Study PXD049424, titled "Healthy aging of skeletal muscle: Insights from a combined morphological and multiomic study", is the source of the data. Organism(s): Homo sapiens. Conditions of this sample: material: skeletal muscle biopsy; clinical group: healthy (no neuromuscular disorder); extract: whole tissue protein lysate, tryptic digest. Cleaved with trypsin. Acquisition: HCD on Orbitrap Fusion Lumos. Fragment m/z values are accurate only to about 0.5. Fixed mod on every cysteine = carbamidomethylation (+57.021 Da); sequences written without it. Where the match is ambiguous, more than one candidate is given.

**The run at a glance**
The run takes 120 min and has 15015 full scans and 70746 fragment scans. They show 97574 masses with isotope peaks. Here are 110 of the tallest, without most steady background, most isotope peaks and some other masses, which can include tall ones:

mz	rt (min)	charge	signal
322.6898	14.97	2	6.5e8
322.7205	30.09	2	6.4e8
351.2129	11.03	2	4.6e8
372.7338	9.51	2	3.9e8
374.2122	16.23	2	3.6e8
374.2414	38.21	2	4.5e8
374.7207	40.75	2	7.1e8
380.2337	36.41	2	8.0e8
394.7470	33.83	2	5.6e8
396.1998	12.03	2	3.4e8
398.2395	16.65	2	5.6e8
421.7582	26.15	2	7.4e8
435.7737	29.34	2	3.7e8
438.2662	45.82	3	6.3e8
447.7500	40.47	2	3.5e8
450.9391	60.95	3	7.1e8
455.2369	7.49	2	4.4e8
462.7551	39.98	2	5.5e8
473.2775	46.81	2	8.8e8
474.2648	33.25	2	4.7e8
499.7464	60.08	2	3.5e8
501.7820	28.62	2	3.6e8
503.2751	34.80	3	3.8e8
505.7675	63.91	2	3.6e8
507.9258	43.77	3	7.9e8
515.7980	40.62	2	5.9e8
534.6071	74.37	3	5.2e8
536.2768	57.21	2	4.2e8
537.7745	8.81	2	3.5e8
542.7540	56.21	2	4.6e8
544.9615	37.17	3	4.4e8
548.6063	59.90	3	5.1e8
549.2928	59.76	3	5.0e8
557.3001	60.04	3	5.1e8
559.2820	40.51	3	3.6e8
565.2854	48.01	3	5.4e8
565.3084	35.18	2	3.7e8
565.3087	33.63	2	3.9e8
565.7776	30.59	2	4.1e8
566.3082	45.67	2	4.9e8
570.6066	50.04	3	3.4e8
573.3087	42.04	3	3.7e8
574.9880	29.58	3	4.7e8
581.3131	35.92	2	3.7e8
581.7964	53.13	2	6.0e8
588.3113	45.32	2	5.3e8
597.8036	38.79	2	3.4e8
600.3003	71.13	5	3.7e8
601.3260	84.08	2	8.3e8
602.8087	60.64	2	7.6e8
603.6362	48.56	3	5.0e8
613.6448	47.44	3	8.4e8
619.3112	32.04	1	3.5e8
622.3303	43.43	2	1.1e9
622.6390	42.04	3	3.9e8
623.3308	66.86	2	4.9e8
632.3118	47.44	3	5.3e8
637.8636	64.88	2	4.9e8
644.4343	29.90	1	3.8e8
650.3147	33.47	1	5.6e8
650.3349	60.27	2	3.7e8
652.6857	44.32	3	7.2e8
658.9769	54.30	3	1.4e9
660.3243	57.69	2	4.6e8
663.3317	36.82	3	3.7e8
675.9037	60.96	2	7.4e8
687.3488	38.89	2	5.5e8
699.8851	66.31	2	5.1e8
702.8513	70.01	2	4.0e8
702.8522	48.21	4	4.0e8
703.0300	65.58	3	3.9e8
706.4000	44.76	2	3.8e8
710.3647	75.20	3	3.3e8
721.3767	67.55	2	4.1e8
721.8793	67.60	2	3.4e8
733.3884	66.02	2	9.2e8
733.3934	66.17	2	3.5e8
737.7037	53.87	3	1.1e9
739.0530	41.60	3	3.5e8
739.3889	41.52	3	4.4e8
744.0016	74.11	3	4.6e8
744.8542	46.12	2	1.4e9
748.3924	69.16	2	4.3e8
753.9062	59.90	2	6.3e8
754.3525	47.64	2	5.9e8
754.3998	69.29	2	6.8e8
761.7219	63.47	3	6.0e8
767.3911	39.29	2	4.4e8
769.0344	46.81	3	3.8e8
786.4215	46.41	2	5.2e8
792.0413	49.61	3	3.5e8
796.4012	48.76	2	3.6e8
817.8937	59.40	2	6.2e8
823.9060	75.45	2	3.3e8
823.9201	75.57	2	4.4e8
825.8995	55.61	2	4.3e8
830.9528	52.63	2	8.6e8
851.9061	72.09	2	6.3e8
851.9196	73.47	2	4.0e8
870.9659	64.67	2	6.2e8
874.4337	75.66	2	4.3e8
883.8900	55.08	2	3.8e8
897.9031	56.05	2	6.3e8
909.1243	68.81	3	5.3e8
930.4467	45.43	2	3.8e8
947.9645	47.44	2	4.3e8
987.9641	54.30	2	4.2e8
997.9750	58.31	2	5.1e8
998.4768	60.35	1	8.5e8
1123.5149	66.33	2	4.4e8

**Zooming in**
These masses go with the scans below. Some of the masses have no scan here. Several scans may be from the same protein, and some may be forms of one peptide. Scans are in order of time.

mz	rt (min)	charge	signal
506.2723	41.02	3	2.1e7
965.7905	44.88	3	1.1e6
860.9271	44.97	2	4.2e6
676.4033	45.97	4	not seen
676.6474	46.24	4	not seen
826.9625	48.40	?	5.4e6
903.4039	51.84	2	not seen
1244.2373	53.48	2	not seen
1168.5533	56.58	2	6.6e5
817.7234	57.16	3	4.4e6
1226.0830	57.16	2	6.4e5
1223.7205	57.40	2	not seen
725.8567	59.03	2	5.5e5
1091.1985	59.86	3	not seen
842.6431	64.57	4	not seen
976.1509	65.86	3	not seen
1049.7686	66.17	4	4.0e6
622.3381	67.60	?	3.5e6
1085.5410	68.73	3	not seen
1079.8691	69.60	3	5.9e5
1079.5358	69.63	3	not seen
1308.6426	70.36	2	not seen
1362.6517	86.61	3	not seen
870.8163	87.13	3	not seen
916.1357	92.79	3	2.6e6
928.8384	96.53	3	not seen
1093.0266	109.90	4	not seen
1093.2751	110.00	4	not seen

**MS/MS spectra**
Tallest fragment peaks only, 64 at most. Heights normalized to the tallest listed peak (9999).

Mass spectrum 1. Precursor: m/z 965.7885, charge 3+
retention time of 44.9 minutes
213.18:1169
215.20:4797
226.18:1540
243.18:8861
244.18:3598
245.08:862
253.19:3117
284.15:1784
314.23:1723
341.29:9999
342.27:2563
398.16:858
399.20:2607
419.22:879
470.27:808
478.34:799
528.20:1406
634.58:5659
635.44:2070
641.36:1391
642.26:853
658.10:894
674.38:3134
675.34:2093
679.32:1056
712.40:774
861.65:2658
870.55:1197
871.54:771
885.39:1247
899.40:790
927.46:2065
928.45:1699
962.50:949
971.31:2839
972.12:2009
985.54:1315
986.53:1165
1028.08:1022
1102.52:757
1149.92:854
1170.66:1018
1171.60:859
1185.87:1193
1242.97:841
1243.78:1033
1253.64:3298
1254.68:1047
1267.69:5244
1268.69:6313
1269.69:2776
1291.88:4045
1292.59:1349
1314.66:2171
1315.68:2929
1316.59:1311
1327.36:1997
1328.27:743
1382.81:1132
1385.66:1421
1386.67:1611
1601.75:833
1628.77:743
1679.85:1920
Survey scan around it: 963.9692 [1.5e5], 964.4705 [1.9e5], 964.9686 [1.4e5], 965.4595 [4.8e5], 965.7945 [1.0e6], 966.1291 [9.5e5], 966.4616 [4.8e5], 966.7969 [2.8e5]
Peptide: LEAPDADELPKGEFDPGQ[Deamidated]DTYQHPPK (prob. 0.40); else LEAPDADELPKGEFDPGQDTYQ[Deamidated]HPPK (prob. 0.20); else LEAPDADELPKGEFDPGQDTYQHPPK at M+1 (prob. 0.15)
From: Aconitate hydratase, mitochondrial (ACO2, Q99798), if the peptide is right
Matched peaks under the best match: [(215.20, "a2"), (226.18, "y2-H2O or b2-NH3"), (243.18, "b2"), (314.23, "b3"), (341.29, "y3"), (478.34, "y4"), (674.38, "b13-H2O 2+"), (712.40, "b7"), (861.65, "y23 3+"), (870.55, "y7"), (871.54, "y7 isotope"), (885.39, "y24 3+"), (962.50, "y17-H2O 2+"), (971.31, "y17 2+"), (985.54, "y8"), (1028.08, "y18 2+"), (1149.92, "y20 2+"), (1185.87, "y21 2+"), (1242.97, "y22 2+"), (1268.69, "y11"), (1269.69, "y11 isotope"), (1291.88, "y23 2+"), (1327.36, "y24 2+"), (1382.81, "y25-H2O 2+")]

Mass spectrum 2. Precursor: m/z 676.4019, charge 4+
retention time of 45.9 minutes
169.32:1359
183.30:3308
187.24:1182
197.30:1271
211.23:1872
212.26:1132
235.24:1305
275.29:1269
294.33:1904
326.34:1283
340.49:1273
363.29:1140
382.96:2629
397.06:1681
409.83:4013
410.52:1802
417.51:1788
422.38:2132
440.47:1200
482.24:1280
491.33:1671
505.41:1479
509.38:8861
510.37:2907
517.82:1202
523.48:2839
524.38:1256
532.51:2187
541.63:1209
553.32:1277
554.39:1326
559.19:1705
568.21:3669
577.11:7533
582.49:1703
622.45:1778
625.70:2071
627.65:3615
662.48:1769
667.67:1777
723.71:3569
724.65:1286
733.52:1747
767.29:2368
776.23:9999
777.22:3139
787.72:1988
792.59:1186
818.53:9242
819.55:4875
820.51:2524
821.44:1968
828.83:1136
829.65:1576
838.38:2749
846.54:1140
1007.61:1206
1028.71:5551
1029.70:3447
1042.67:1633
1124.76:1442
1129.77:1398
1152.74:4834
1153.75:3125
Peptide: SKRPIPISTTAPPVQTPLPVIPHQK (prob. 0.99)
From: LIM domain-binding protein 3 (LDB3, O75112)
Matched peaks: [(235.24, "b4 2+"), (275.29, "y2"), (340.49, "b6 2+"), (397.06, "b7 2+"), (409.83, "y7 2+"), (417.51, "b12 3+"), (440.47, "b8 2+"), (509.38, "y4"), (510.37, "y4 isotope"), (517.82, "y14 3+"), (541.63, "b10 2+ or y15 3+"), (554.39, "a5"), (577.11, "b11 2+"), (582.49, "b5"), (622.45, "y5"), (625.70, "b12 2+"), (662.48, "b6-NH3"), (723.71, "b14 2+"), (776.23, "y14 2+"), (787.72, "b15 2+"), (792.59, "b7"), (818.53, "y7"), (819.55, "y7 isotope"), (838.38, "b16 2+"), (1028.71, "y9"), (1029.70, "y9 isotope"), (1124.76, "a11"), (1129.77, "y10"), (1152.74, "b11"), (1153.75, "b11 isotope")]

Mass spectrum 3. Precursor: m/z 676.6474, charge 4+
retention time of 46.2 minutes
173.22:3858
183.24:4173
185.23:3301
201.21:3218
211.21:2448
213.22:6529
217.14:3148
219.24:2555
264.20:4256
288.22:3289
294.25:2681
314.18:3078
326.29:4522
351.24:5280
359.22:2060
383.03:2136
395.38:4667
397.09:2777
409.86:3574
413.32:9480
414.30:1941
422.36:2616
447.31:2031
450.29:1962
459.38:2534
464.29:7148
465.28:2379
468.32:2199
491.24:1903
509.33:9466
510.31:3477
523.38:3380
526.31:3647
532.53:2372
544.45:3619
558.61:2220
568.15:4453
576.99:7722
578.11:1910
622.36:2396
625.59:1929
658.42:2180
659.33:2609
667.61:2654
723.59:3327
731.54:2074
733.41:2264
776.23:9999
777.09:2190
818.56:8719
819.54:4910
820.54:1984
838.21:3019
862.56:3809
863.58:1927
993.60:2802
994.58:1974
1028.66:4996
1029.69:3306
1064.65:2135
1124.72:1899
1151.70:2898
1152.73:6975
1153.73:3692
Peptide: SKRPIPISTTAPPVQTPLPVIPHQK at M+1 (prob. 0.60); else SKRPIPISTTAPPVQ[Deamidated]TPLPVIPHQK (prob. 0.15)
From: LIM domain-binding protein 3 (LDB3, O75112), if the peptide is right
Matched peaks under the best match: [(397.09, "b7 2+"), (409.86, "y7 2+"), (491.24, "y4-H2O or b9 2+"), (509.33, "y4"), (510.31, "y4 isotope"), (576.99, "b11 2+"), (622.36, "y5"), (625.59, "b12 2+"), (723.59, "b14 2+"), (776.23, "y14 2+"), (818.56, "y7"), (819.54, "y7 isotope"), (838.21, "b16 2+"), (1028.66, "y9"), (1029.69, "y9 isotope"), (1064.65, "b10-NH3"), (1124.72, "a11"), (1152.73, "b11"), (1153.73, "b11 isotope")]

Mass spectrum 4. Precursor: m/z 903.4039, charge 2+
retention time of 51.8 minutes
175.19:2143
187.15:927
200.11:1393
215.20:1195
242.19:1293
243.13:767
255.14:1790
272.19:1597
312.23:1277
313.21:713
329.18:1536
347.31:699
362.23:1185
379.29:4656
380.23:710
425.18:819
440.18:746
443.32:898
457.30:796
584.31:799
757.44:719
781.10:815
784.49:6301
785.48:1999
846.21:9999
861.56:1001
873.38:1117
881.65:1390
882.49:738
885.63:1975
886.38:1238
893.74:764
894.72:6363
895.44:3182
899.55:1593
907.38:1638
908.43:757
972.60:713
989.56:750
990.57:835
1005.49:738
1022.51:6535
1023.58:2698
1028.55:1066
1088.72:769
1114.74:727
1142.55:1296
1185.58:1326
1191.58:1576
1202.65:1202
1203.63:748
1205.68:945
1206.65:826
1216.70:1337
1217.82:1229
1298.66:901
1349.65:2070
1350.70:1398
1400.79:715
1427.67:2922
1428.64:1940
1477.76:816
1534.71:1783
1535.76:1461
Peptide: N[Deamidated]RGQGTYEDYLEGFR (prob. 0.99)
From: Myosin light chain 6B (MYL6B, P14649)
Matched peaks: [(175.19, "y1"), (255.14, "b2-NH3"), (272.19, "b2"), (312.23, "b3-NH3"), (329.18, "b3"), (362.23, "y3-NH3"), (379.29, "y3"), (380.23, "y3 isotope"), (440.18, "b4-NH3"), (457.30, "b4"), (584.31, "b10-H2O 2+"), (784.49, "y6"), (785.48, "y6 isotope"), (846.21, "y14 2+"), (894.72, "prec-H2O 2+"), (899.55, "y7"), (907.38, "b8"), (908.43, "b8 isotope"), (1005.49, "b9-NH3"), (1022.51, "b9"), (1023.58, "b9 isotope"), (1028.55, "y8"), (1185.58, "b10"), (1191.58, "y9"), (1298.66, "b11"), (1349.65, "y11"), (1350.70, "y11 isotope"), (1427.67, "b12"), (1428.64, "b12 isotope"), (1477.76, "y12"), (1534.71, "y13"), (1535.76, "y13 isotope")]

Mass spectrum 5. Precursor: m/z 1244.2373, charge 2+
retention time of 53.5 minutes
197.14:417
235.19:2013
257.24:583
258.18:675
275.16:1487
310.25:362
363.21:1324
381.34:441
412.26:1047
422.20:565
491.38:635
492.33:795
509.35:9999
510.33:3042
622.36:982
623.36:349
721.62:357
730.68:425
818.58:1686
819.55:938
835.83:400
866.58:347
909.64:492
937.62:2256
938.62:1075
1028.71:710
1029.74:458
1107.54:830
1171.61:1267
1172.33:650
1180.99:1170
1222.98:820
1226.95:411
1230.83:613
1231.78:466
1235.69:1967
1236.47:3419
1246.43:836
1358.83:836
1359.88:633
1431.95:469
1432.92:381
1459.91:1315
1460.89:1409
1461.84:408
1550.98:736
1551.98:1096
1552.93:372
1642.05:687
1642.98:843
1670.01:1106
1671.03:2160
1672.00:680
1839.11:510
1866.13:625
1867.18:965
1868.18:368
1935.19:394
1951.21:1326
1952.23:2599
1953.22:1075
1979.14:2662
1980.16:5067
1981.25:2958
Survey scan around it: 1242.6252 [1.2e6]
Against scan 2, the neutral mass is about 215.12 Da lighter. The peaks in common include that scan's y2, y4, y5, y7 and y9. Moved by the same mass: scan 2's b11 to 937.62 (b9 here).
Peptide: RPIPISTTAPPVQTPLPVIPHQK (prob. 0.90)
From: LIM domain-binding protein 3 (LDB3, O75112)
Matched peaks: [(257.24, "y2-H2O"), (258.18, "y2-NH3"), (275.16, "y2"), (412.26, "y3"), (491.38, "y4-H2O"), (492.33, "y4-NH3"), (509.35, "y4"), (510.33, "y4 isotope"), (622.36, "y5"), (623.36, "y5 isotope"), (818.58, "y7"), (819.55, "y7 isotope"), (866.58, "b8"), (909.64, "a9"), (937.62, "b9"), (938.62, "b9 isotope"), (1028.71, "y9"), (1029.74, "y9 isotope"), (1230.83, "b12"), (1231.78, "b12 isotope"), (1358.83, "b13"), (1359.88, "b13 isotope"), (1431.95, "a14"), (1459.91, "b14"), (1460.89, "b14 isotope"), (1550.98, "y14"), (1642.05, "a16"), (1670.01, "b16"), (1866.13, "b18"), (1951.21, "a19"), (1979.14, "b19")]

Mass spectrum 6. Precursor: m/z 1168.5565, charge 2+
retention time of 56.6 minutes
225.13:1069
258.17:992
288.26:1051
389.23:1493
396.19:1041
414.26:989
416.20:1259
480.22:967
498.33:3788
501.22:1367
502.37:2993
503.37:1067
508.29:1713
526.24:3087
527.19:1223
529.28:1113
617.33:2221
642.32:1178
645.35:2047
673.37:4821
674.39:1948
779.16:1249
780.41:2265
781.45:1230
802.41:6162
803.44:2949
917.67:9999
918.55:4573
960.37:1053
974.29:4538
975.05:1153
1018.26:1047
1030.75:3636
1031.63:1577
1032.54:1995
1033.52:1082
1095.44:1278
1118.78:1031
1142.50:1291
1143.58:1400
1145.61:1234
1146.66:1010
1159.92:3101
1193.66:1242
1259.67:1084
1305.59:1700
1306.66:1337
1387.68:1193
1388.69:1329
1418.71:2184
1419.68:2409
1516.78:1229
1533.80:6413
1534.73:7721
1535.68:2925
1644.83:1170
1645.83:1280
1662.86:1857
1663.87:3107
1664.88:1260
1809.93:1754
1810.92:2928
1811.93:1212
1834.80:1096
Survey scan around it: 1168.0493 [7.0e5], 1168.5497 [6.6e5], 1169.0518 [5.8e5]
Peptide: VAMSHFEPNEYIHYDLLEK at M+1 (prob. 0.55); else VAMSHFEPN[Deamidated]EYIHYDLLEK (prob. 0.20)
Deamidation and a 13C precursor both add about 1 Da.
From: Aconitate hydratase, mitochondrial (ACO2, Q99798), if the peptide is right
Matched peaks under the best match: [(258.17, "y2-H2O"), (389.23, "b4 or y3"), (498.33, "a5"), (502.37, "y4"), (503.37, "y4 isotope"), (508.29, "b5-H2O"), (526.24, "b5"), (527.19, "b5 isotope"), (617.33, "y5"), (645.35, "a6"), (673.37, "b6"), (674.39, "b6 isotope"), (780.41, "y6"), (781.45, "y6 isotope"), (802.41, "b7"), (803.44, "b7 isotope"), (917.67, "y7 or b15 2+"), (974.29, "y15 2+ or b16 2+"), (1030.75, "y8 or b17 2+"), (1118.78, "y18 2+"), (1142.50, "b10"), (1159.92, "prec-NH3 2+"), (1193.66, "y9"), (1305.59, "b11"), (1306.66, "b11 isotope"), (1418.71, "b12"), (1419.68, "y11-NH3"), (1516.78, "y12-NH3"), (1533.80, "y12"), (1644.83, "y13-H2O"), (1662.86, "y13"), (1809.93, "y14")]

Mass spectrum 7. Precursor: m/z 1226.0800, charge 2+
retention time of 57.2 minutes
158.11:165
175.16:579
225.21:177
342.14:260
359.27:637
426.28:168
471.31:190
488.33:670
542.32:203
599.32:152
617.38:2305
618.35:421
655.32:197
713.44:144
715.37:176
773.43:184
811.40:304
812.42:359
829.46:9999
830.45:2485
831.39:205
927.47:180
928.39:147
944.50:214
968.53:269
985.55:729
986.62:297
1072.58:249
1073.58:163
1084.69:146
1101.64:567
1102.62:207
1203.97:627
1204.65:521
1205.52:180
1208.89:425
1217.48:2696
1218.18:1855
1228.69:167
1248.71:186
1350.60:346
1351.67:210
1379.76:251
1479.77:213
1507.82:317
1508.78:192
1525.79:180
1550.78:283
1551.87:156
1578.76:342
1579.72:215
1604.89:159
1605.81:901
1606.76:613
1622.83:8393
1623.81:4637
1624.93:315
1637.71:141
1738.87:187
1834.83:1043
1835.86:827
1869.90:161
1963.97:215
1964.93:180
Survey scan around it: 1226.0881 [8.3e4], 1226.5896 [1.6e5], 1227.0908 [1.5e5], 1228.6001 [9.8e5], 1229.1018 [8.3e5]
Peptide: RILAQMTGTEFMQDPDEEALR (prob. 0.99)
From: LIM domain-binding protein 3 (LDB3, O75112)
Matched peaks: [(175.16, "y1"), (342.14, "y3-NH3"), (359.27, "y3"), (471.31, "y4-NH3"), (488.33, "y4"), (617.38, "y5"), (618.35, "y5 isotope"), (713.44, "b6"), (811.40, "y7-H2O"), (812.42, "y7-NH3"), (829.46, "y7"), (830.45, "y7 isotope"), (927.47, "y8-NH3"), (944.50, "y8"), (1072.58, "y9"), (1073.58, "y9 isotope"), (1101.64, "b10"), (1102.62, "b10 isotope"), (1217.48, "prec-H2O 2+"), (1248.71, "b11"), (1350.60, "y11"), (1351.67, "y11 isotope"), (1379.76, "b12"), (1507.82, "b13"), (1508.78, "b13 isotope"), (1605.81, "b14-NH3"), (1606.76, "b14-NH3 isotope"), (1622.83, "b14"), (1623.81, "b14 isotope"), (1834.83, "b16"), (1835.86, "b16 isotope"), (1963.97, "b17"), (1964.93, "b17 isotope")]

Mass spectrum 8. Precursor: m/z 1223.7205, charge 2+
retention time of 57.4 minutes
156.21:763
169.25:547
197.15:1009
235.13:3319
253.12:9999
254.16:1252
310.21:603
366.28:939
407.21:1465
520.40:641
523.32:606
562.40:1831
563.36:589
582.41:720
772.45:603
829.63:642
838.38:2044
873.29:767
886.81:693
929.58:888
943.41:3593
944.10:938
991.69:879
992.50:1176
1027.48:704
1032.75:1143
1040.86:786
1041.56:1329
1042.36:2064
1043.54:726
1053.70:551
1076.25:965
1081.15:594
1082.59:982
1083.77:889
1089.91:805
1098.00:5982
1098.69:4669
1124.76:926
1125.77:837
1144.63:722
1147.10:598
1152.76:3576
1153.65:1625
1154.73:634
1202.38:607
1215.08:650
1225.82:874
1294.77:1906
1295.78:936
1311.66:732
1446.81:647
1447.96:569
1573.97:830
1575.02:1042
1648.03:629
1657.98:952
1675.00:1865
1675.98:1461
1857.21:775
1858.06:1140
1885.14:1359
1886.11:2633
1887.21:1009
Compared with scan 2, this peptide measures about 256.15 Da lighter. Shared peaks include scan 2's b5 and b11. Moved by the same mass: scan 2's y4 to 253.12 (y2 here), y5 to 366.28 (y3 here), y7 to 562.40 (y5 here), y9 to 772.45 (y7 here).
Peptide: SKRPIPISTTAPPVQTPLPVIPH (prob. 0.98)
From: LIM domain-binding protein 3 (LDB3, O75112)
Matched peaks: [(156.21, "y1"), (235.13, "y2-H2O"), (253.12, "y2"), (366.28, "y3"), (562.40, "y5"), (563.36, "y5 isotope"), (582.41, "b5"), (772.45, "y7"), (943.41, "b18 2+"), (991.69, "b19 2+"), (1053.70, "a10"), (1082.59, "y10-H2O"), (1098.00, "b21 2+"), (1124.76, "a11"), (1152.76, "b11"), (1153.65, "b11 isotope"), (1294.77, "y12"), (1295.78, "y12 isotope"), (1573.97, "b15"), (1657.98, "b16-NH3"), (1675.00, "b16"), (1675.98, "b16 isotope"), (1857.21, "a18"), (1885.14, "b18")]

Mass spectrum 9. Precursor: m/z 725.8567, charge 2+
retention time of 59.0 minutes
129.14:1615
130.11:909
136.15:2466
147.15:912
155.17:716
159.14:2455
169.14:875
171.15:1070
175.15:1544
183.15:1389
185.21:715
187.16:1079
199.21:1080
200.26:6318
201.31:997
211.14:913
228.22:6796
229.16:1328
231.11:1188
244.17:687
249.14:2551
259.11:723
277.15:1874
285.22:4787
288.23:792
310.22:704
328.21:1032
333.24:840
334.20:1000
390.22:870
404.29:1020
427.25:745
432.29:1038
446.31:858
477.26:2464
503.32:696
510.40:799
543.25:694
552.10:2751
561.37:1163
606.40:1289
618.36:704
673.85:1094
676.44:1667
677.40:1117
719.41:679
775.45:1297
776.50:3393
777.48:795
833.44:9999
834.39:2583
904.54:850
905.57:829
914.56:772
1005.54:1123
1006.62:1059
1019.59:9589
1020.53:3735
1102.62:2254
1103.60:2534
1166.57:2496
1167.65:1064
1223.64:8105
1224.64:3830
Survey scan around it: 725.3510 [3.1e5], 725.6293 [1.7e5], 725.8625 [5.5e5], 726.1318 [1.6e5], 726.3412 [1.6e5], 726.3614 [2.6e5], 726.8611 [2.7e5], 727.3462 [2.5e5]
Peptide: NLGFWGGLESSQR (prob. 0.99)
From: Isoform 2 of Voltage-dependent L-type calcium channel subunit beta-1 (CACNB1, Q02641-2)
Matched peaks: [(159.14, "imm(W)"), (175.15, "y1"), (200.26, "a2"), (211.14, "b2-NH3"), (228.22, "b2"), (285.22, "b3"), (390.22, "y3"), (404.29, "a4"), (432.29, "b4"), (477.26, "y4"), (510.40, "y9 2+"), (606.40, "y5"), (618.36, "b5"), (719.41, "y6"), (776.50, "y7"), (777.48, "y7 isotope"), (833.44, "y8"), (834.39, "y8 isotope"), (1019.59, "y9"), (1020.53, "y9 isotope"), (1166.57, "y10"), (1167.65, "y10 isotope"), (1223.64, "y11"), (1224.64, "y11 isotope")]

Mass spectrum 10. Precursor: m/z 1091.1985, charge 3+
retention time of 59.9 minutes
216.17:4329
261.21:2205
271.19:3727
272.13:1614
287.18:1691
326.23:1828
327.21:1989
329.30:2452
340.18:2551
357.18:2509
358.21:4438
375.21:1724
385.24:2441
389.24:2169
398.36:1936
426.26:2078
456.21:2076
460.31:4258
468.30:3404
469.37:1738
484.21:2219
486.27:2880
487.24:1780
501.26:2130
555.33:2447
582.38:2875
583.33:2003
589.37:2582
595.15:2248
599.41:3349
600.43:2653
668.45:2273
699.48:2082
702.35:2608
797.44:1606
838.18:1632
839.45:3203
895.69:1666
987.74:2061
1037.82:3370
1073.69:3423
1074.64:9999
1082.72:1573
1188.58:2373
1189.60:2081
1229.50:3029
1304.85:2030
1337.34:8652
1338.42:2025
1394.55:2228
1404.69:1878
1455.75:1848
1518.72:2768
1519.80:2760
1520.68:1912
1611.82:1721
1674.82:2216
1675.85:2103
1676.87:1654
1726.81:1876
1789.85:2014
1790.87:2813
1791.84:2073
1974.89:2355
Peptide: AAQSQLSQGDLVVAIDGVN[Deamidated]TDTM[Oxidation]THLEAQNK (prob. 0.70); else AAQSQLSQ[Deamidated]GDLVVAIDGVNTDTM[Oxidation]THLEAQNK (prob. 0.10)
The peaks do not settle the modification site.
From: LIM domain-binding protein 3 (LDB3, O75112), if the peptide is right
Matched peaks under the best match: [(261.21, "y2"), (271.19, "b3"), (340.18, "b4-H2O"), (358.21, "b4"), (389.24, "y3"), (460.31, "y4"), (468.30, "b5-H2O"), (486.27, "b5"), (582.38, "b6-NH3"), (589.37, "y5"), (599.41, "b6"), (668.45, "b7-H2O"), (702.35, "y6"), (797.44, "b8-NH3"), (839.45, "y7"), (1037.82, "y19 2+"), (1188.58, "y10"), (1189.60, "y10 isotope"), (1229.50, "y23 2+"), (1337.34, "y25 2+"), (1404.69, "y12"), (1790.87, "y16"), (1791.84, "y16 isotope"), (1974.89, "y18")]

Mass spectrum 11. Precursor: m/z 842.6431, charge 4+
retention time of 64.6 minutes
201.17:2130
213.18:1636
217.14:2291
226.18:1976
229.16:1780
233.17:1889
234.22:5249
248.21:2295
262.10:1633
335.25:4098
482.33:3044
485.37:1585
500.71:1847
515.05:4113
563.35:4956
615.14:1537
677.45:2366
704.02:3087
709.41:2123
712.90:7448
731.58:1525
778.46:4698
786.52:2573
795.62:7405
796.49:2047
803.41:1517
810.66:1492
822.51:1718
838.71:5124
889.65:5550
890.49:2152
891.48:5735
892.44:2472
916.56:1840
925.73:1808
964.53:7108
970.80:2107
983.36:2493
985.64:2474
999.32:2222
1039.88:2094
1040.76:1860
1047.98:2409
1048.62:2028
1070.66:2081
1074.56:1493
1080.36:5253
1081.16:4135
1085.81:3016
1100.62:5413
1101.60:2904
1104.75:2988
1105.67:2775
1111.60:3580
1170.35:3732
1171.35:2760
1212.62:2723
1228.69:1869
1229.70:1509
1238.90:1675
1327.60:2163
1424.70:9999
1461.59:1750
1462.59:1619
Peptide: KPFGNSLFHMEDGEPYCEKDYINLFSTK at M+1 (prob. 0.70); else KPFGN[Deamidated]SLFHMEDGEPYCEKDYINLFSTK (prob. 0.15)
From: LIM domain-binding protein 3 (LDB3, O75112)
Matched peaks under the best match: [(226.18, "b2"), (248.21, "y2"), (335.25, "y3"), (482.33, "y4"), (515.05, "b9 2+"), (563.35, "b15 3+"), (615.14, "y10 2+"), (709.41, "y6"), (786.52, "b14-H2O 2+"), (795.62, "b14 2+"), (822.51, "y7"), (889.65, "y14 2+"), (891.48, "b8"), (892.44, "b8 isotope"), (916.56, "b16-H2O 2+"), (925.73, "b16 2+"), (985.64, "y8"), (1039.88, "y17 2+"), (1047.98, "y26 3+"), (1080.36, "y27 3+"), (1100.62, "y9"), (1101.60, "y9 isotope"), (1104.75, "y18 2+"), (1170.35, "y19 2+"), (1228.69, "y10"), (1229.70, "y10 isotope"), (1238.90, "y20 2+")]

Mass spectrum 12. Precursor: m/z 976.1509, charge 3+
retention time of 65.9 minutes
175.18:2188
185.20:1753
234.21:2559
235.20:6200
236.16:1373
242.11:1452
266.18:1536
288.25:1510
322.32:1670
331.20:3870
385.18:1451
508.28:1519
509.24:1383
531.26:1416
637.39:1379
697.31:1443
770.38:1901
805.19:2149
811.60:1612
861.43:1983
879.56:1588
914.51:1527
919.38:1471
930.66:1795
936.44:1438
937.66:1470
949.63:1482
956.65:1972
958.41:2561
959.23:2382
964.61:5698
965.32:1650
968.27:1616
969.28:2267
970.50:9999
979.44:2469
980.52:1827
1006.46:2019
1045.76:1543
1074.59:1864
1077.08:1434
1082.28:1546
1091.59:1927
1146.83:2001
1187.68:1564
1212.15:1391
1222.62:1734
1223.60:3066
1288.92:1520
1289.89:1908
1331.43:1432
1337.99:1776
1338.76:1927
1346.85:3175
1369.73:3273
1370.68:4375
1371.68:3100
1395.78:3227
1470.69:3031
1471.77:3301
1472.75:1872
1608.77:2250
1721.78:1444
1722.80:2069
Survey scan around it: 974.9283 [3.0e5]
Peptide: HPNGTQETILLNHTFNETQIEWFR at M+1 (prob. 0.45); else HPNGTQETILLNHTFNETQ[Deamidated]IEWFR (prob. 0.30); else HPNGTQETILLNHTFN[Deamidated]ETQIEWFR (prob. 0.05)
From: Aconitate hydratase, mitochondrial (ACO2, Q99798)
Matched peaks under the best match: [(175.18, "y1"), (235.20, "b2"), (322.32, "y2"), (331.20, "b3-H2O"), (508.28, "y3"), (637.39, "y4"), (861.43, "y13 2+"), (979.44, "y7"), (980.52, "y7 isotope"), (1074.59, "b10-NH3"), (1091.59, "b10"), (1187.68, "b11-NH3"), (1222.62, "y9"), (1369.73, "y10"), (1470.69, "y11"), (1471.77, "y11 isotope"), (1721.78, "y13")]

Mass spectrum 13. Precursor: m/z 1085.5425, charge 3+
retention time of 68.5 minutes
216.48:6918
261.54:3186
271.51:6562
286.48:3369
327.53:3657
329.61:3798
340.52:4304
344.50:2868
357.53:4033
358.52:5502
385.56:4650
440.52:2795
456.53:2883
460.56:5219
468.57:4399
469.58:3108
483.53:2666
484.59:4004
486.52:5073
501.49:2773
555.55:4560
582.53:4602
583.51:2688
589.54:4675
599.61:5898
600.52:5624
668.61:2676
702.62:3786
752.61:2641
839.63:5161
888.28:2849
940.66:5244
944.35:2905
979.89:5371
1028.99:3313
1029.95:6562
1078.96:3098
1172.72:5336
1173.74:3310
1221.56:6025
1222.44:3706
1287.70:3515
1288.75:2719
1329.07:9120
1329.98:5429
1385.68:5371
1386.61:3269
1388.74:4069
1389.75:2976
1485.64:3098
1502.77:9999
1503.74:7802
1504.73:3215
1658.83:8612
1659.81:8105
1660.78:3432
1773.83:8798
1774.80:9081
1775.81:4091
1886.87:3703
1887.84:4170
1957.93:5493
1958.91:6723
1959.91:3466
Peptide: AAQSQLSQGDLVVAIDGVNTDTMTHLEAQNK (prob. 0.99)
From: LIM domain-binding protein 3 (LDB3, O75112)
Matched peaks: [(261.54, "y2"), (271.51, "b3"), (358.52, "b4"), (460.56, "y4"), (486.52, "b5"), (589.54, "y5"), (599.61, "b6"), (668.61, "b7-H2O"), (702.62, "y6"), (839.63, "y7"), (940.66, "y8"), (944.35, "y17 2+"), (979.89, "y18 2+"), (1028.99, "y19 2+"), (1078.96, "y20 2+"), (1172.72, "y10"), (1173.74, "y10 isotope"), (1221.56, "y23 2+"), (1287.70, "y11"), (1288.75, "y11 isotope"), (1329.07, "y25 2+"), (1385.68, "y26 2+"), (1388.74, "y12"), (1389.75, "y12 isotope"), (1502.77, "y13"), (1503.74, "y13 isotope"), (1658.83, "y15"), (1659.81, "y15 isotope"), (1773.83, "y16"), (1774.80, "y16 isotope"), (1957.93, "y18"), (1958.91, "y18 isotope")]

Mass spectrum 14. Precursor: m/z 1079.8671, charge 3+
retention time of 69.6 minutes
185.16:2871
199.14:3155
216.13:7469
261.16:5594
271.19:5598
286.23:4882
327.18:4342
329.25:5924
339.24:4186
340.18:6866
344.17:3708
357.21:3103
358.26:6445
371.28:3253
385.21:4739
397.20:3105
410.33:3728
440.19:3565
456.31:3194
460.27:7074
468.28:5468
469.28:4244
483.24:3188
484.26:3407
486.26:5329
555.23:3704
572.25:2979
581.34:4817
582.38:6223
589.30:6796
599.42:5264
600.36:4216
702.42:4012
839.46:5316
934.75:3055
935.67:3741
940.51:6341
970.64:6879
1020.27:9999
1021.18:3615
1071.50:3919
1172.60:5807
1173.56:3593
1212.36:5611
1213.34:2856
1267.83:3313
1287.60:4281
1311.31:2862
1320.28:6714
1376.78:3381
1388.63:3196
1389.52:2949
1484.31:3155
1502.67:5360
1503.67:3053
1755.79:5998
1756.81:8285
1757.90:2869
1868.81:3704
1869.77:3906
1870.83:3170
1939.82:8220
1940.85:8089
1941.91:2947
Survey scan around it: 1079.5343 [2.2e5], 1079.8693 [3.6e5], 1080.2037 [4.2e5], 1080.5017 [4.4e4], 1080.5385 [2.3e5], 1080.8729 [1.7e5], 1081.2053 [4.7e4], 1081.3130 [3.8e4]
Compared with scan 13, this peptide measures about 17.03 Da lighter. The peaks in common include that scan's y4, y5, y6, y7, y8, y10, y11 and y12. Moved by the same mass, divided by the ion's charge: that scan's y16 to 1756.81, y17 2+ to 935.67, y25 2+ to 1320.28, y26 2+ to 1376.78.
Peptide: AAQSQLSQGDLVVAIDGVN[Ammonia-loss]TDTMTHLEAQNK (prob. 0.50)
From: LIM domain-binding protein 3 (LDB3, O75112), if the peptide is right
Matched peaks: [(261.16, "y2"), (271.19, "b3"), (340.18, "b4-H2O"), (358.26, "b4"), (371.28, "y3-H2O"), (460.27, "y4"), (468.28, "b5-H2O"), (486.26, "b5"), (572.25, "y5-NH3"), (581.34, "b6-H2O"), (589.30, "y5"), (599.42, "b6"), (702.42, "y6"), (839.46, "y7"), (935.67, "y17 2+"), (940.51, "y8"), (1071.50, "y9"), (1172.60, "y10"), (1173.56, "y10 isotope"), (1287.60, "y11"), (1311.31, "y25-H2O 2+"), (1320.28, "y25 2+"), (1376.78, "y26 2+"), (1388.63, "y12"), (1389.52, "y12 isotope"), (1484.31, "y28 2+"), (1756.81, "y16"), (1757.90, "y16 isotope")]

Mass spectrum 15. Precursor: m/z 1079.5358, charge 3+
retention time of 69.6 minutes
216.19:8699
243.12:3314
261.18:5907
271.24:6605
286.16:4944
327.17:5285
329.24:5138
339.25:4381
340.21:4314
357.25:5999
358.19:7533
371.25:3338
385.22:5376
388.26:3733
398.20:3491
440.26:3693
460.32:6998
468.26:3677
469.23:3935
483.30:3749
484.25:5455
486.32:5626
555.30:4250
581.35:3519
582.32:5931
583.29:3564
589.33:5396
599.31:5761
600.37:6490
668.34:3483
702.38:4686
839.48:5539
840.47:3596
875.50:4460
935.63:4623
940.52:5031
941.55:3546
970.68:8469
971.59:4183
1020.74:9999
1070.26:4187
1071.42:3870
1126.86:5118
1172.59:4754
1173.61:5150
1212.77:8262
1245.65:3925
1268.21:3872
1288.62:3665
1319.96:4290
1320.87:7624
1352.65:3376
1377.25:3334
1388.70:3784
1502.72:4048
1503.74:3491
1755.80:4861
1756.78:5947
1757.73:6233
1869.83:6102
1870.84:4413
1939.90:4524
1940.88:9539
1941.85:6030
Compared with scan 13, this peptide measures about 18.02 Da lighter. Shared peaks include that scan's y4, y5, y6, y7, y8, y10, y12 and y13. Shifted by that mass, divided by the ion's charge: scan 13's y16 to 1755.80, y18 to 1939.90, y18 2+ to 970.68, y25 2+ to 1319.96.
Peptide: AAQSQLSQGDLVVAID[Dehydrated]GVNTDTMTHLEAQNK (prob. 0.60); else AAQSQLSQGDLVVAIDGVNTD[Dehydrated]TMTHLEAQNK (prob. 0.10); else AAQSQLSQGDLVVAIDGVNT[Dehydrated]DTMTHLEAQNK (prob. 0.05)
The peaks do not settle the modification site.
From: LIM domain-binding protein 3 (LDB3, O75112), if the peptide is right
Matched peaks under the best match: [(243.12, "a3 or y2-H2O"), (261.18, "y2"), (271.24, "b3"), (358.19, "b4"), (371.25, "y3-H2O"), (460.32, "y4"), (468.26, "b5-H2O"), (486.32, "b5"), (581.35, "b6-H2O"), (589.33, "y5"), (599.31, "b6"), (668.34, "b7-H2O"), (702.38, "y6"), (839.48, "y7"), (840.47, "y7 isotope"), (940.52, "y8"), (941.55, "y8 isotope"), (970.68, "y18 2+"), (1172.59, "y10"), (1268.21, "b25 2+"), (1319.96, "y25 2+"), (1388.70, "y12"), (1502.72, "y13"), (1503.74, "y13 isotope"), (1755.80, "y16"), (1756.78, "y16 isotope"), (1939.90, "y18")]

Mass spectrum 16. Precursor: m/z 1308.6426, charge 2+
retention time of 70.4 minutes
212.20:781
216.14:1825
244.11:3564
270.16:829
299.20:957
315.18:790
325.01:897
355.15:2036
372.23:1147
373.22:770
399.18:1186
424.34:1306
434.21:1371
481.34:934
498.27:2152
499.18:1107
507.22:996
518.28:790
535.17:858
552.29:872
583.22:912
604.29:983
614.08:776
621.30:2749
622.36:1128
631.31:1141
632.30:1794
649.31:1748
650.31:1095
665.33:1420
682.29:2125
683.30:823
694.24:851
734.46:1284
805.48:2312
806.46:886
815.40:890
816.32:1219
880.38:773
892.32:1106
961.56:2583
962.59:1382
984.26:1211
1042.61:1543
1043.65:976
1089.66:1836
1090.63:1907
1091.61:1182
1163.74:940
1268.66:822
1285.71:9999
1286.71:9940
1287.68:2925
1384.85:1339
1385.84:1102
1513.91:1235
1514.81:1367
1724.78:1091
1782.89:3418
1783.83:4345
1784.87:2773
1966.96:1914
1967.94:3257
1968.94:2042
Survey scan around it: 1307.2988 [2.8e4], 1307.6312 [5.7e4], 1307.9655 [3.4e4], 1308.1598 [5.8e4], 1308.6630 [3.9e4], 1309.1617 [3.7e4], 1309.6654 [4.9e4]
Peptide: TNVGYNPSPGDEVPVQ[Deamidated]GVAITFEPK (prob. 0.80); else TNVGYNPSPGDEVPVQGVAITFEPK at M+1 (prob. 0.05)
Deamidation and a 13C precursor both add about 1 Da.
From: Isoform 2 of Voltage-dependent L-type calcium channel subunit beta-1 (CACNB1, Q02641-2) (or a close relative)
Matched peaks under the best match: [(216.14, "b2"), (244.11, "y2"), (315.18, "b3"), (355.15, "b4-NH3"), (372.23, "b4"), (373.22, "y3"), (507.22, "a5"), (518.28, "b5-NH3"), (535.17, "b5"), (604.29, "y5-NH3"), (621.30, "y5"), (622.36, "y5 isotope"), (631.31, "b6-H2O"), (632.30, "b6-NH3"), (649.31, "b6"), (734.46, "y6"), (805.48, "y7"), (806.46, "y7 isotope"), (815.40, "b8-H2O"), (816.32, "b8-NH3"), (961.56, "y9"), (962.59, "y9 isotope"), (1090.63, "y10"), (1091.61, "y10 isotope"), (1268.66, "y12-H2O"), (1286.71, "y12"), (1287.68, "y12 isotope"), (1514.81, "y14"), (1783.83, "y17"), (1784.87, "y17 isotope"), (1967.94, "y19"), (1968.94, "y19 isotope")]

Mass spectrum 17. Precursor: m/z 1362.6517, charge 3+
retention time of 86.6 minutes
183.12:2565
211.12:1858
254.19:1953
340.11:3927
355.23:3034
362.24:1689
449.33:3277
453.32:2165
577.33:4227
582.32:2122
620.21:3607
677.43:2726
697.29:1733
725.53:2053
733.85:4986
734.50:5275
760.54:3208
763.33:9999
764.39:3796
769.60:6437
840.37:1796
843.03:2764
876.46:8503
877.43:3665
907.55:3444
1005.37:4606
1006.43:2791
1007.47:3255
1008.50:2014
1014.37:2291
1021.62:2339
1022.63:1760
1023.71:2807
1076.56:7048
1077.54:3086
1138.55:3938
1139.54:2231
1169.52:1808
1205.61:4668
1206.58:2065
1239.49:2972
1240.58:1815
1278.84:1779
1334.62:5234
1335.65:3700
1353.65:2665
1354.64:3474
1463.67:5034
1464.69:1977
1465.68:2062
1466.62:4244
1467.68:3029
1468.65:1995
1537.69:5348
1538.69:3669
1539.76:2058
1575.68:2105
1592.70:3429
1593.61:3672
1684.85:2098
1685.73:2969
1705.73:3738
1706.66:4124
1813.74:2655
Peptide: RPTPPASGNEMTNLAFELDPLELEEEEAELGEQSGSAK (prob. 0.90)
From: Isoform 2 of Voltage-dependent L-type calcium channel subunit beta-1 (CACNB1, Q02641-2)
Matched peaks: [(254.19, "b2"), (355.23, "b3"), (362.24, "y4"), (449.33, "y5"), (577.33, "y6"), (620.21, "b12 2+ or b6"), (677.43, "b13 2+"), (733.85, "b14 2+"), (763.33, "y8"), (769.60, "b15 2+"), (843.03, "b16 2+"), (876.46, "y9"), (877.43, "y9 isotope"), (907.55, "b17 2+"), (1005.37, "y10"), (1006.43, "y10 isotope"), (1007.47, "b10"), (1008.50, "b10 isotope"), (1021.62, "b19 2+"), (1076.56, "y11"), (1077.54, "y11 isotope"), (1138.55, "b11"), (1139.54, "b11 isotope"), (1205.61, "y12"), (1206.58, "y12 isotope"), (1239.49, "b12"), (1240.58, "b12 isotope"), (1334.62, "y13"), (1335.65, "y13 isotope"), (1353.65, "b13"), (1463.67, "y14"), (1464.69, "y14 isotope"), (1465.68, "y27-H2O 2+"), (1466.62, "b14"), (1467.68, "b14 isotope"), (1537.69, "b15"), (1538.69, "b15 isotope"), (1575.68, "y15-NH3"), (1592.70, "y15"), (1593.61, "y15 isotope"), (1684.85, "b16"), (1705.73, "y16"), (1706.66, "y16 isotope"), (1813.74, "b17")]

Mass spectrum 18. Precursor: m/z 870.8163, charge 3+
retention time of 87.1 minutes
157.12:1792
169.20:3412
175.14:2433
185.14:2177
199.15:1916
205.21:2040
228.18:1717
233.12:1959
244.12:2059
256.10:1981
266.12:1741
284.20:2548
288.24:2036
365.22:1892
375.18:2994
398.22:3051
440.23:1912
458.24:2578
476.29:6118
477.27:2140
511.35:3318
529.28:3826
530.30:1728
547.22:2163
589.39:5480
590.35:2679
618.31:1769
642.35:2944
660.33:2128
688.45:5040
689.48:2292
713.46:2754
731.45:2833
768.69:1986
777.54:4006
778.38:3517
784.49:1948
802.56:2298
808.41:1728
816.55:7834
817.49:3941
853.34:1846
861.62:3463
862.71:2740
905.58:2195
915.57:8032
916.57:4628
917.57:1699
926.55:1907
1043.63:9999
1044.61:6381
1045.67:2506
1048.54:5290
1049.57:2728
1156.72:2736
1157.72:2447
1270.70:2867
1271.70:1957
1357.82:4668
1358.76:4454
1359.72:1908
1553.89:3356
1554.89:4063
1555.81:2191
Peptide: TMATAALAASPAPVSNLQVQVLTSLR (prob. 0.99)
From: Isoform 2 of Voltage-dependent L-type calcium channel subunit beta-1 (CACNB1, Q02641-2)
Matched peaks: [(157.12, "y1-H2O"), (175.14, "y1"), (205.21, "a2"), (233.12, "b2"), (288.24, "y2"), (375.18, "y3"), (458.24, "b5-H2O or y4-H2O"), (476.29, "y4"), (477.27, "y4 isotope"), (529.28, "b6-H2O or b12 2+"), (547.22, "b6"), (589.39, "y5"), (590.35, "y5 isotope"), (618.31, "b14-H2O 2+"), (642.35, "b7-H2O"), (660.33, "b7"), (688.45, "y6"), (689.48, "y6 isotope"), (713.46, "b8-H2O"), (731.45, "b8"), (768.69, "y14-H2O 2+"), (777.54, "y14 2+"), (784.49, "b17 2+ or b9-H2O"), (802.56, "b9"), (816.55, "y7"), (817.49, "y7 isotope"), (861.62, "y16 2+"), (915.57, "y8"), (916.57, "y8 isotope"), (1043.63, "y9"), (1044.61, "y9 isotope"), (1156.72, "y10"), (1157.72, "y10 isotope"), (1270.70, "y11"), (1271.70, "y11 isotope"), (1357.82, "y12"), (1358.76, "y12 isotope"), (1553.89, "y14"), (1554.89, "y14 isotope")]

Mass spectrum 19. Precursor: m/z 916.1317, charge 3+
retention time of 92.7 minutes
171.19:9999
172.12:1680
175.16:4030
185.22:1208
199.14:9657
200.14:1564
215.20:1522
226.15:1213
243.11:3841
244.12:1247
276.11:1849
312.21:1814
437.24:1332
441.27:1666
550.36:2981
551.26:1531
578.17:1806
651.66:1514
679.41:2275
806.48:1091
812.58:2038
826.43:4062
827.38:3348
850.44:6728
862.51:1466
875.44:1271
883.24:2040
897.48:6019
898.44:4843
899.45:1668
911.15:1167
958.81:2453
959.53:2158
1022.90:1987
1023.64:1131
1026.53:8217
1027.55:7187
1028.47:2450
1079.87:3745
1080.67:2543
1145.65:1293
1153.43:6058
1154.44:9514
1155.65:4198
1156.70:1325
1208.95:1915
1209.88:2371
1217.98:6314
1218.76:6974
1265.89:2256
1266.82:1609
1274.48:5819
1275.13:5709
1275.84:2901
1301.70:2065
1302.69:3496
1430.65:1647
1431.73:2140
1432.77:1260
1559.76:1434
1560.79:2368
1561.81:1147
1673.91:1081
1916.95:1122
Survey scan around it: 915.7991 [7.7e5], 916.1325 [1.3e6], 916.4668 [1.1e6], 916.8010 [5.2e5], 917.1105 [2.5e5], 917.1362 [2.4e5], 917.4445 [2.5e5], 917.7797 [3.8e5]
Peptide: VVIEFNKDQ[Deamidated]LEEFKEAFELFDR (prob. 0.35); else VVIEFNKDQLEEFKEAFELFDR at M+1 (prob. 0.30); else VVIEFN[Deamidated]KDQLEEFKEAFELFDR (prob. 0.10)
From: Myosin light chain 6B (MYL6B, P14649), if the peptide is right
Matched peaks under the best match: [(171.19, "a2"), (175.16, "y1"), (199.14, "b2"), (312.21, "b3"), (437.24, "y3"), (441.27, "b4"), (550.36, "y4"), (578.17, "y9 2+"), (651.66, "y10 2+"), (679.41, "y5"), (812.58, "b7-H2O or y19 3+"), (826.43, "y6"), (850.44, "y20 3+"), (883.24, "y21 3+"), (897.48, "y7"), (958.81, "y15 2+"), (1022.90, "y16 2+"), (1026.53, "y8"), (1079.87, "y17 2+"), (1153.43, "y18 2+"), (1154.44, "y9"), (1217.98, "y19 2+"), (1265.89, "y20-H2O 2+"), (1274.48, "y20 2+"), (1301.70, "y10"), (1430.65, "y11"), (1559.76, "y12"), (1916.95, "y15")]

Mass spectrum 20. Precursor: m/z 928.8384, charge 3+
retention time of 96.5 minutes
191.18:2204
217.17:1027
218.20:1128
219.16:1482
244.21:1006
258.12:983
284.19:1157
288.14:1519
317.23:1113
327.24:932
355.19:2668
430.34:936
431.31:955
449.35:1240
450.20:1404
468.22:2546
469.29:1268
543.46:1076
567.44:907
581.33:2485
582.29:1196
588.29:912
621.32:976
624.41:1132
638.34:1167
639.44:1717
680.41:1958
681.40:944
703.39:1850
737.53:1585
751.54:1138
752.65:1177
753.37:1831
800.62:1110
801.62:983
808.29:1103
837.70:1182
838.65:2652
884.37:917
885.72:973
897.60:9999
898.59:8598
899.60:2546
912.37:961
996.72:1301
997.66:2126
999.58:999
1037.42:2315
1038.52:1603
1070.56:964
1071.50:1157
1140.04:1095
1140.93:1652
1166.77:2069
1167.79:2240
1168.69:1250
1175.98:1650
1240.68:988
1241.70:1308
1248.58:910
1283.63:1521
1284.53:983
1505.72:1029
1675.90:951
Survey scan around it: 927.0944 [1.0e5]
Peptide: AFSEADMERPLQ[Deamidated]ELGLVPSAVLIVAK (prob. 0.75); else AFSEADMERPLQELGLVPSAVLIVAK at M+1 (prob. 0.05)
Deamidation and a 13C precursor both add about 1 Da.
From: UBX domain-containing protein 1 (UBXN1, Q04323), if the peptide is right
Matched peaks under the best match: [(191.18, "a2"), (218.20, "y2"), (219.16, "b2"), (288.14, "b3-H2O"), (317.23, "y3"), (430.34, "y4"), (449.35, "y9 2+"), (543.46, "y5"), (621.32, "b6"), (624.41, "b11 2+ or y6-H2O"), (753.37, "b13 2+"), (800.62, "y8"), (838.65, "b15 2+"), (897.60, "y9"), (996.72, "y10"), (1037.42, "b9"), (1038.52, "b9 isotope"), (1140.04, "y21 2+"), (1166.77, "y12"), (1175.98, "y22 2+"), (1283.63, "y24 2+"), (1505.72, "b13"), (1675.90, "b15")]

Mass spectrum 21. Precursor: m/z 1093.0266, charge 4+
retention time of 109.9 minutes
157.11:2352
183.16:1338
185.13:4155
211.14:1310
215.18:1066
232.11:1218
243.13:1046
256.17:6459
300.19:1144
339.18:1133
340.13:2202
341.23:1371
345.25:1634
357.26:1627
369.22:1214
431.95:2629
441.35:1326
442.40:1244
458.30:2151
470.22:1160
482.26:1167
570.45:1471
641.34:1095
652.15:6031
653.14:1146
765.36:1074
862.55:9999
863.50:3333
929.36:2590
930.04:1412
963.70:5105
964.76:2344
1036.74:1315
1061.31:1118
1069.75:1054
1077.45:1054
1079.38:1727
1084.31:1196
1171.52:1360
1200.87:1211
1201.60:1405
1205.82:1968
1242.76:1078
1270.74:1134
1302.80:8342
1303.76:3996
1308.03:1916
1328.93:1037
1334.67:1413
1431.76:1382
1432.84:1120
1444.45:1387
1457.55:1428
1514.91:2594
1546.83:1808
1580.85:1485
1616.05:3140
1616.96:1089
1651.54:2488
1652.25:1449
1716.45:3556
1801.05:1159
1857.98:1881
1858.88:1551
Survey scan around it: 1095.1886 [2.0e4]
Peptide: ALALTGNQGIEAAMDWLMEHEDDPDVDEPLETPLGHILGR (prob. 0.99)
From: UBX domain-containing protein 1 (UBXN1, Q04323)
Matched peaks: [(157.11, "a2 or y1-H2O"), (185.13, "b2"), (215.18, "y2-NH3"), (232.11, "y2"), (256.17, "b3"), (345.25, "y3"), (369.22, "b4"), (431.95, "y8 2+"), (441.35, "y4-NH3"), (458.30, "y4"), (470.22, "b5"), (482.26, "y9 2+"), (570.45, "b12 2+"), (641.34, "b7"), (652.15, "y12 2+"), (765.36, "y7"), (862.55, "y8"), (863.50, "y8 isotope"), (963.70, "y9"), (964.76, "y9 isotope"), (1077.45, "b20 2+ or y28 3+"), (1200.87, "y32 3+"), (1205.82, "y11"), (1302.80, "y12"), (1303.76, "y12 isotope"), (1308.03, "y23 2+"), (1334.67, "y36 3+"), (1431.76, "y13"), (1432.84, "y13 isotope"), (1457.55, "y25 2+"), (1514.91, "y26 2+"), (1546.83, "y14"), (1616.05, "y28 2+"), (1651.54, "y29 2+"), (1801.05, "y32 2+"), (1857.98, "y17"), (1858.88, "y17 isotope")]

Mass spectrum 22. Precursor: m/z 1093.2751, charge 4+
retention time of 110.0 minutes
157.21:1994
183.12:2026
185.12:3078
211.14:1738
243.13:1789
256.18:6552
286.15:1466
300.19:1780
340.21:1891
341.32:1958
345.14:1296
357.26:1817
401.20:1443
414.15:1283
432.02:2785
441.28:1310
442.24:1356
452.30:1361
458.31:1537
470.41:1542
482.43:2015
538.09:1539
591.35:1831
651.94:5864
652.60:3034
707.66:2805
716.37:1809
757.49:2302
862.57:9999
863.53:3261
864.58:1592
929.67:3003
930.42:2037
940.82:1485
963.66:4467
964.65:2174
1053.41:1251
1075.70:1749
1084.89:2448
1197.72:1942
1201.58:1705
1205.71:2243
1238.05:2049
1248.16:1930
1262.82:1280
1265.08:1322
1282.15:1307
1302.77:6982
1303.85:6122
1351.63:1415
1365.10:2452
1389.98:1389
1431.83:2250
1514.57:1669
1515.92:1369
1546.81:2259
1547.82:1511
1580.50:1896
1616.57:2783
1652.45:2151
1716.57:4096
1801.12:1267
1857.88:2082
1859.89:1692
Peptide: ALALTGNQGIEAAMDWLMEHEDDPDVDEPLETPLGHILGR at M+1 (prob. 0.55); else ALALTGN[Deamidated]QGIEAAMDWLMEHEDDPDVDEPLETPLGHILGR (prob. 0.20); else ALALTGNQ[Deamidated]GIEAAMDWLMEHEDDPDVDEPLETPLGHILGR (prob. 0.10)
From: UBX domain-containing protein 1 (UBXN1, Q04323)
Matched peaks under the best match: [(157.21, "a2 or y1-H2O"), (185.12, "b2"), (256.18, "b3"), (345.14, "y3"), (432.02, "y8 2+"), (441.28, "y4-NH3"), (452.30, "b5-H2O"), (458.31, "y4"), (470.41, "b5"), (482.43, "y9 2+"), (651.94, "y12 2+"), (716.37, "y13 2+"), (862.57, "y8"), (863.53, "y8 isotope"), (929.67, "y17 2+"), (963.66, "y9"), (964.65, "y9 isotope"), (1075.70, "y10-NH3"), (1205.71, "y11"), (1302.77, "y12"), (1303.85, "y12 isotope"), (1431.83, "y13"), (1514.57, "y26 2+"), (1546.81, "y14"), (1547.82, "y14 isotope"), (1580.50, "y27 2+"), (1801.12, "y32 2+"), (1857.88, "y17")]

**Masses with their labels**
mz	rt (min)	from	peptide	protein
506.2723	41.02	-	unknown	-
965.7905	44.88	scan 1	LEAPDADELPKGEFDPGQ[Deamidated]DTYQHPPK (only a guess)	ACO2, if the peptide is right
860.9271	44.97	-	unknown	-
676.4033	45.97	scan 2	SKRPIPISTTAPPVQTPLPVIPHQK	LDB3
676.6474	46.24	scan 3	SKRPIPISTTAPPVQTPLPVIPHQK at M+1 (uncertain)	LDB3, if the peptide is right
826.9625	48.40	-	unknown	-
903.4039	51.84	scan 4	N[Deamidated]RGQGTYEDYLEGFR	MYL6B
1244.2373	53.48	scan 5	RPIPISTTAPPVQTPLPVIPHQK	LDB3
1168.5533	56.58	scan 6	VAMSHFEPNEYIHYDLLEK at M+1 (uncertain)	ACO2, if the peptide is right
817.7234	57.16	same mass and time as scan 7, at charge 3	RILAQMTGTEFMQDPDEEALR	LDB3
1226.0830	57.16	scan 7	RILAQMTGTEFMQDPDEEALR	LDB3
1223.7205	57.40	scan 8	SKRPIPISTTAPPVQTPLPVIPH	LDB3
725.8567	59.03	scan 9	NLGFWGGLESSQR	CACNB1
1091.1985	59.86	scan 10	AAQSQLSQGDLVVAIDGVN[Deamidated]TDTM[Oxidation]THLEAQNK (uncertain)	LDB3, if the peptide is right
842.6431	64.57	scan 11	KPFGNSLFHMEDGEPYCEKDYINLFSTK at M+1 (modification uncertain)	LDB3
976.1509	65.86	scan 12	HPNGTQETILLNHTFNETQIEWFR at M+1 (modification uncertain)	ACO2
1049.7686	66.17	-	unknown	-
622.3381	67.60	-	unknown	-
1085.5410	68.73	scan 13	AAQSQLSQGDLVVAIDGVNTDTMTHLEAQNK	LDB3
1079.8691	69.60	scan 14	AAQSQLSQGDLVVAIDGVN[Ammonia-loss]TDTMTHLEAQNK (uncertain)	LDB3, if the peptide is right
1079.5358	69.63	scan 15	AAQSQLSQGDLVVAID[Dehydrated]GVNTDTMTHLEAQNK (uncertain)	LDB3, if the peptide is right
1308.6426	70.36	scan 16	TNVGYNPSPGDEVPVQ[Deamidated]GVAITFEPK (uncertain)	CACNB1 (or a close relative)
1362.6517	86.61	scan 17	RPTPPASGNEMTNLAFELDPLELEEEEAELGEQSGSAK	CACNB1
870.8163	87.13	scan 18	TMATAALAASPAPVSNLQVQVLTSLR	CACNB1
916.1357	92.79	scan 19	VVIEFNKDQ[Deamidated]LEEFKEAFELFDR (only a guess)	MYL6B, if the peptide is right
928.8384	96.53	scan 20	AFSEADMERPLQ[Deamidated]ELGLVPSAVLIVAK (uncertain)	UBXN1, if the peptide is right
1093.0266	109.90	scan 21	ALALTGNQGIEAAMDWLMEHEDDPDVDEPLETPLGHILGR	UBXN1
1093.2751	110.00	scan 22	ALALTGNQGIEAAMDWLMEHEDDPDVDEPLETPLGHILGR at M+1 (modification uncertain)	UBXN1

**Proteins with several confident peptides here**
- Scans 2, 5, 7, 8, 11 and 13: 6 peptides of LIM domain-binding protein 3 (LDB3, O75112). These scans cover residues 38-68, 83-107, 276-296 and 641-668 of its 727 residues. Scans 3, 10, 14 and 15 may belong here too.
- Scans 9, 16, 17 and 18: 4 peptides of Isoform 2 of Voltage-dependent L-type calcium channel subunit beta-1 (CACNB1, Q02641-2). These scans cover residues 107-131, 203-240, 472-497 and 499-511 of its 523 residues. 1 of the peptides could also come from a close relative.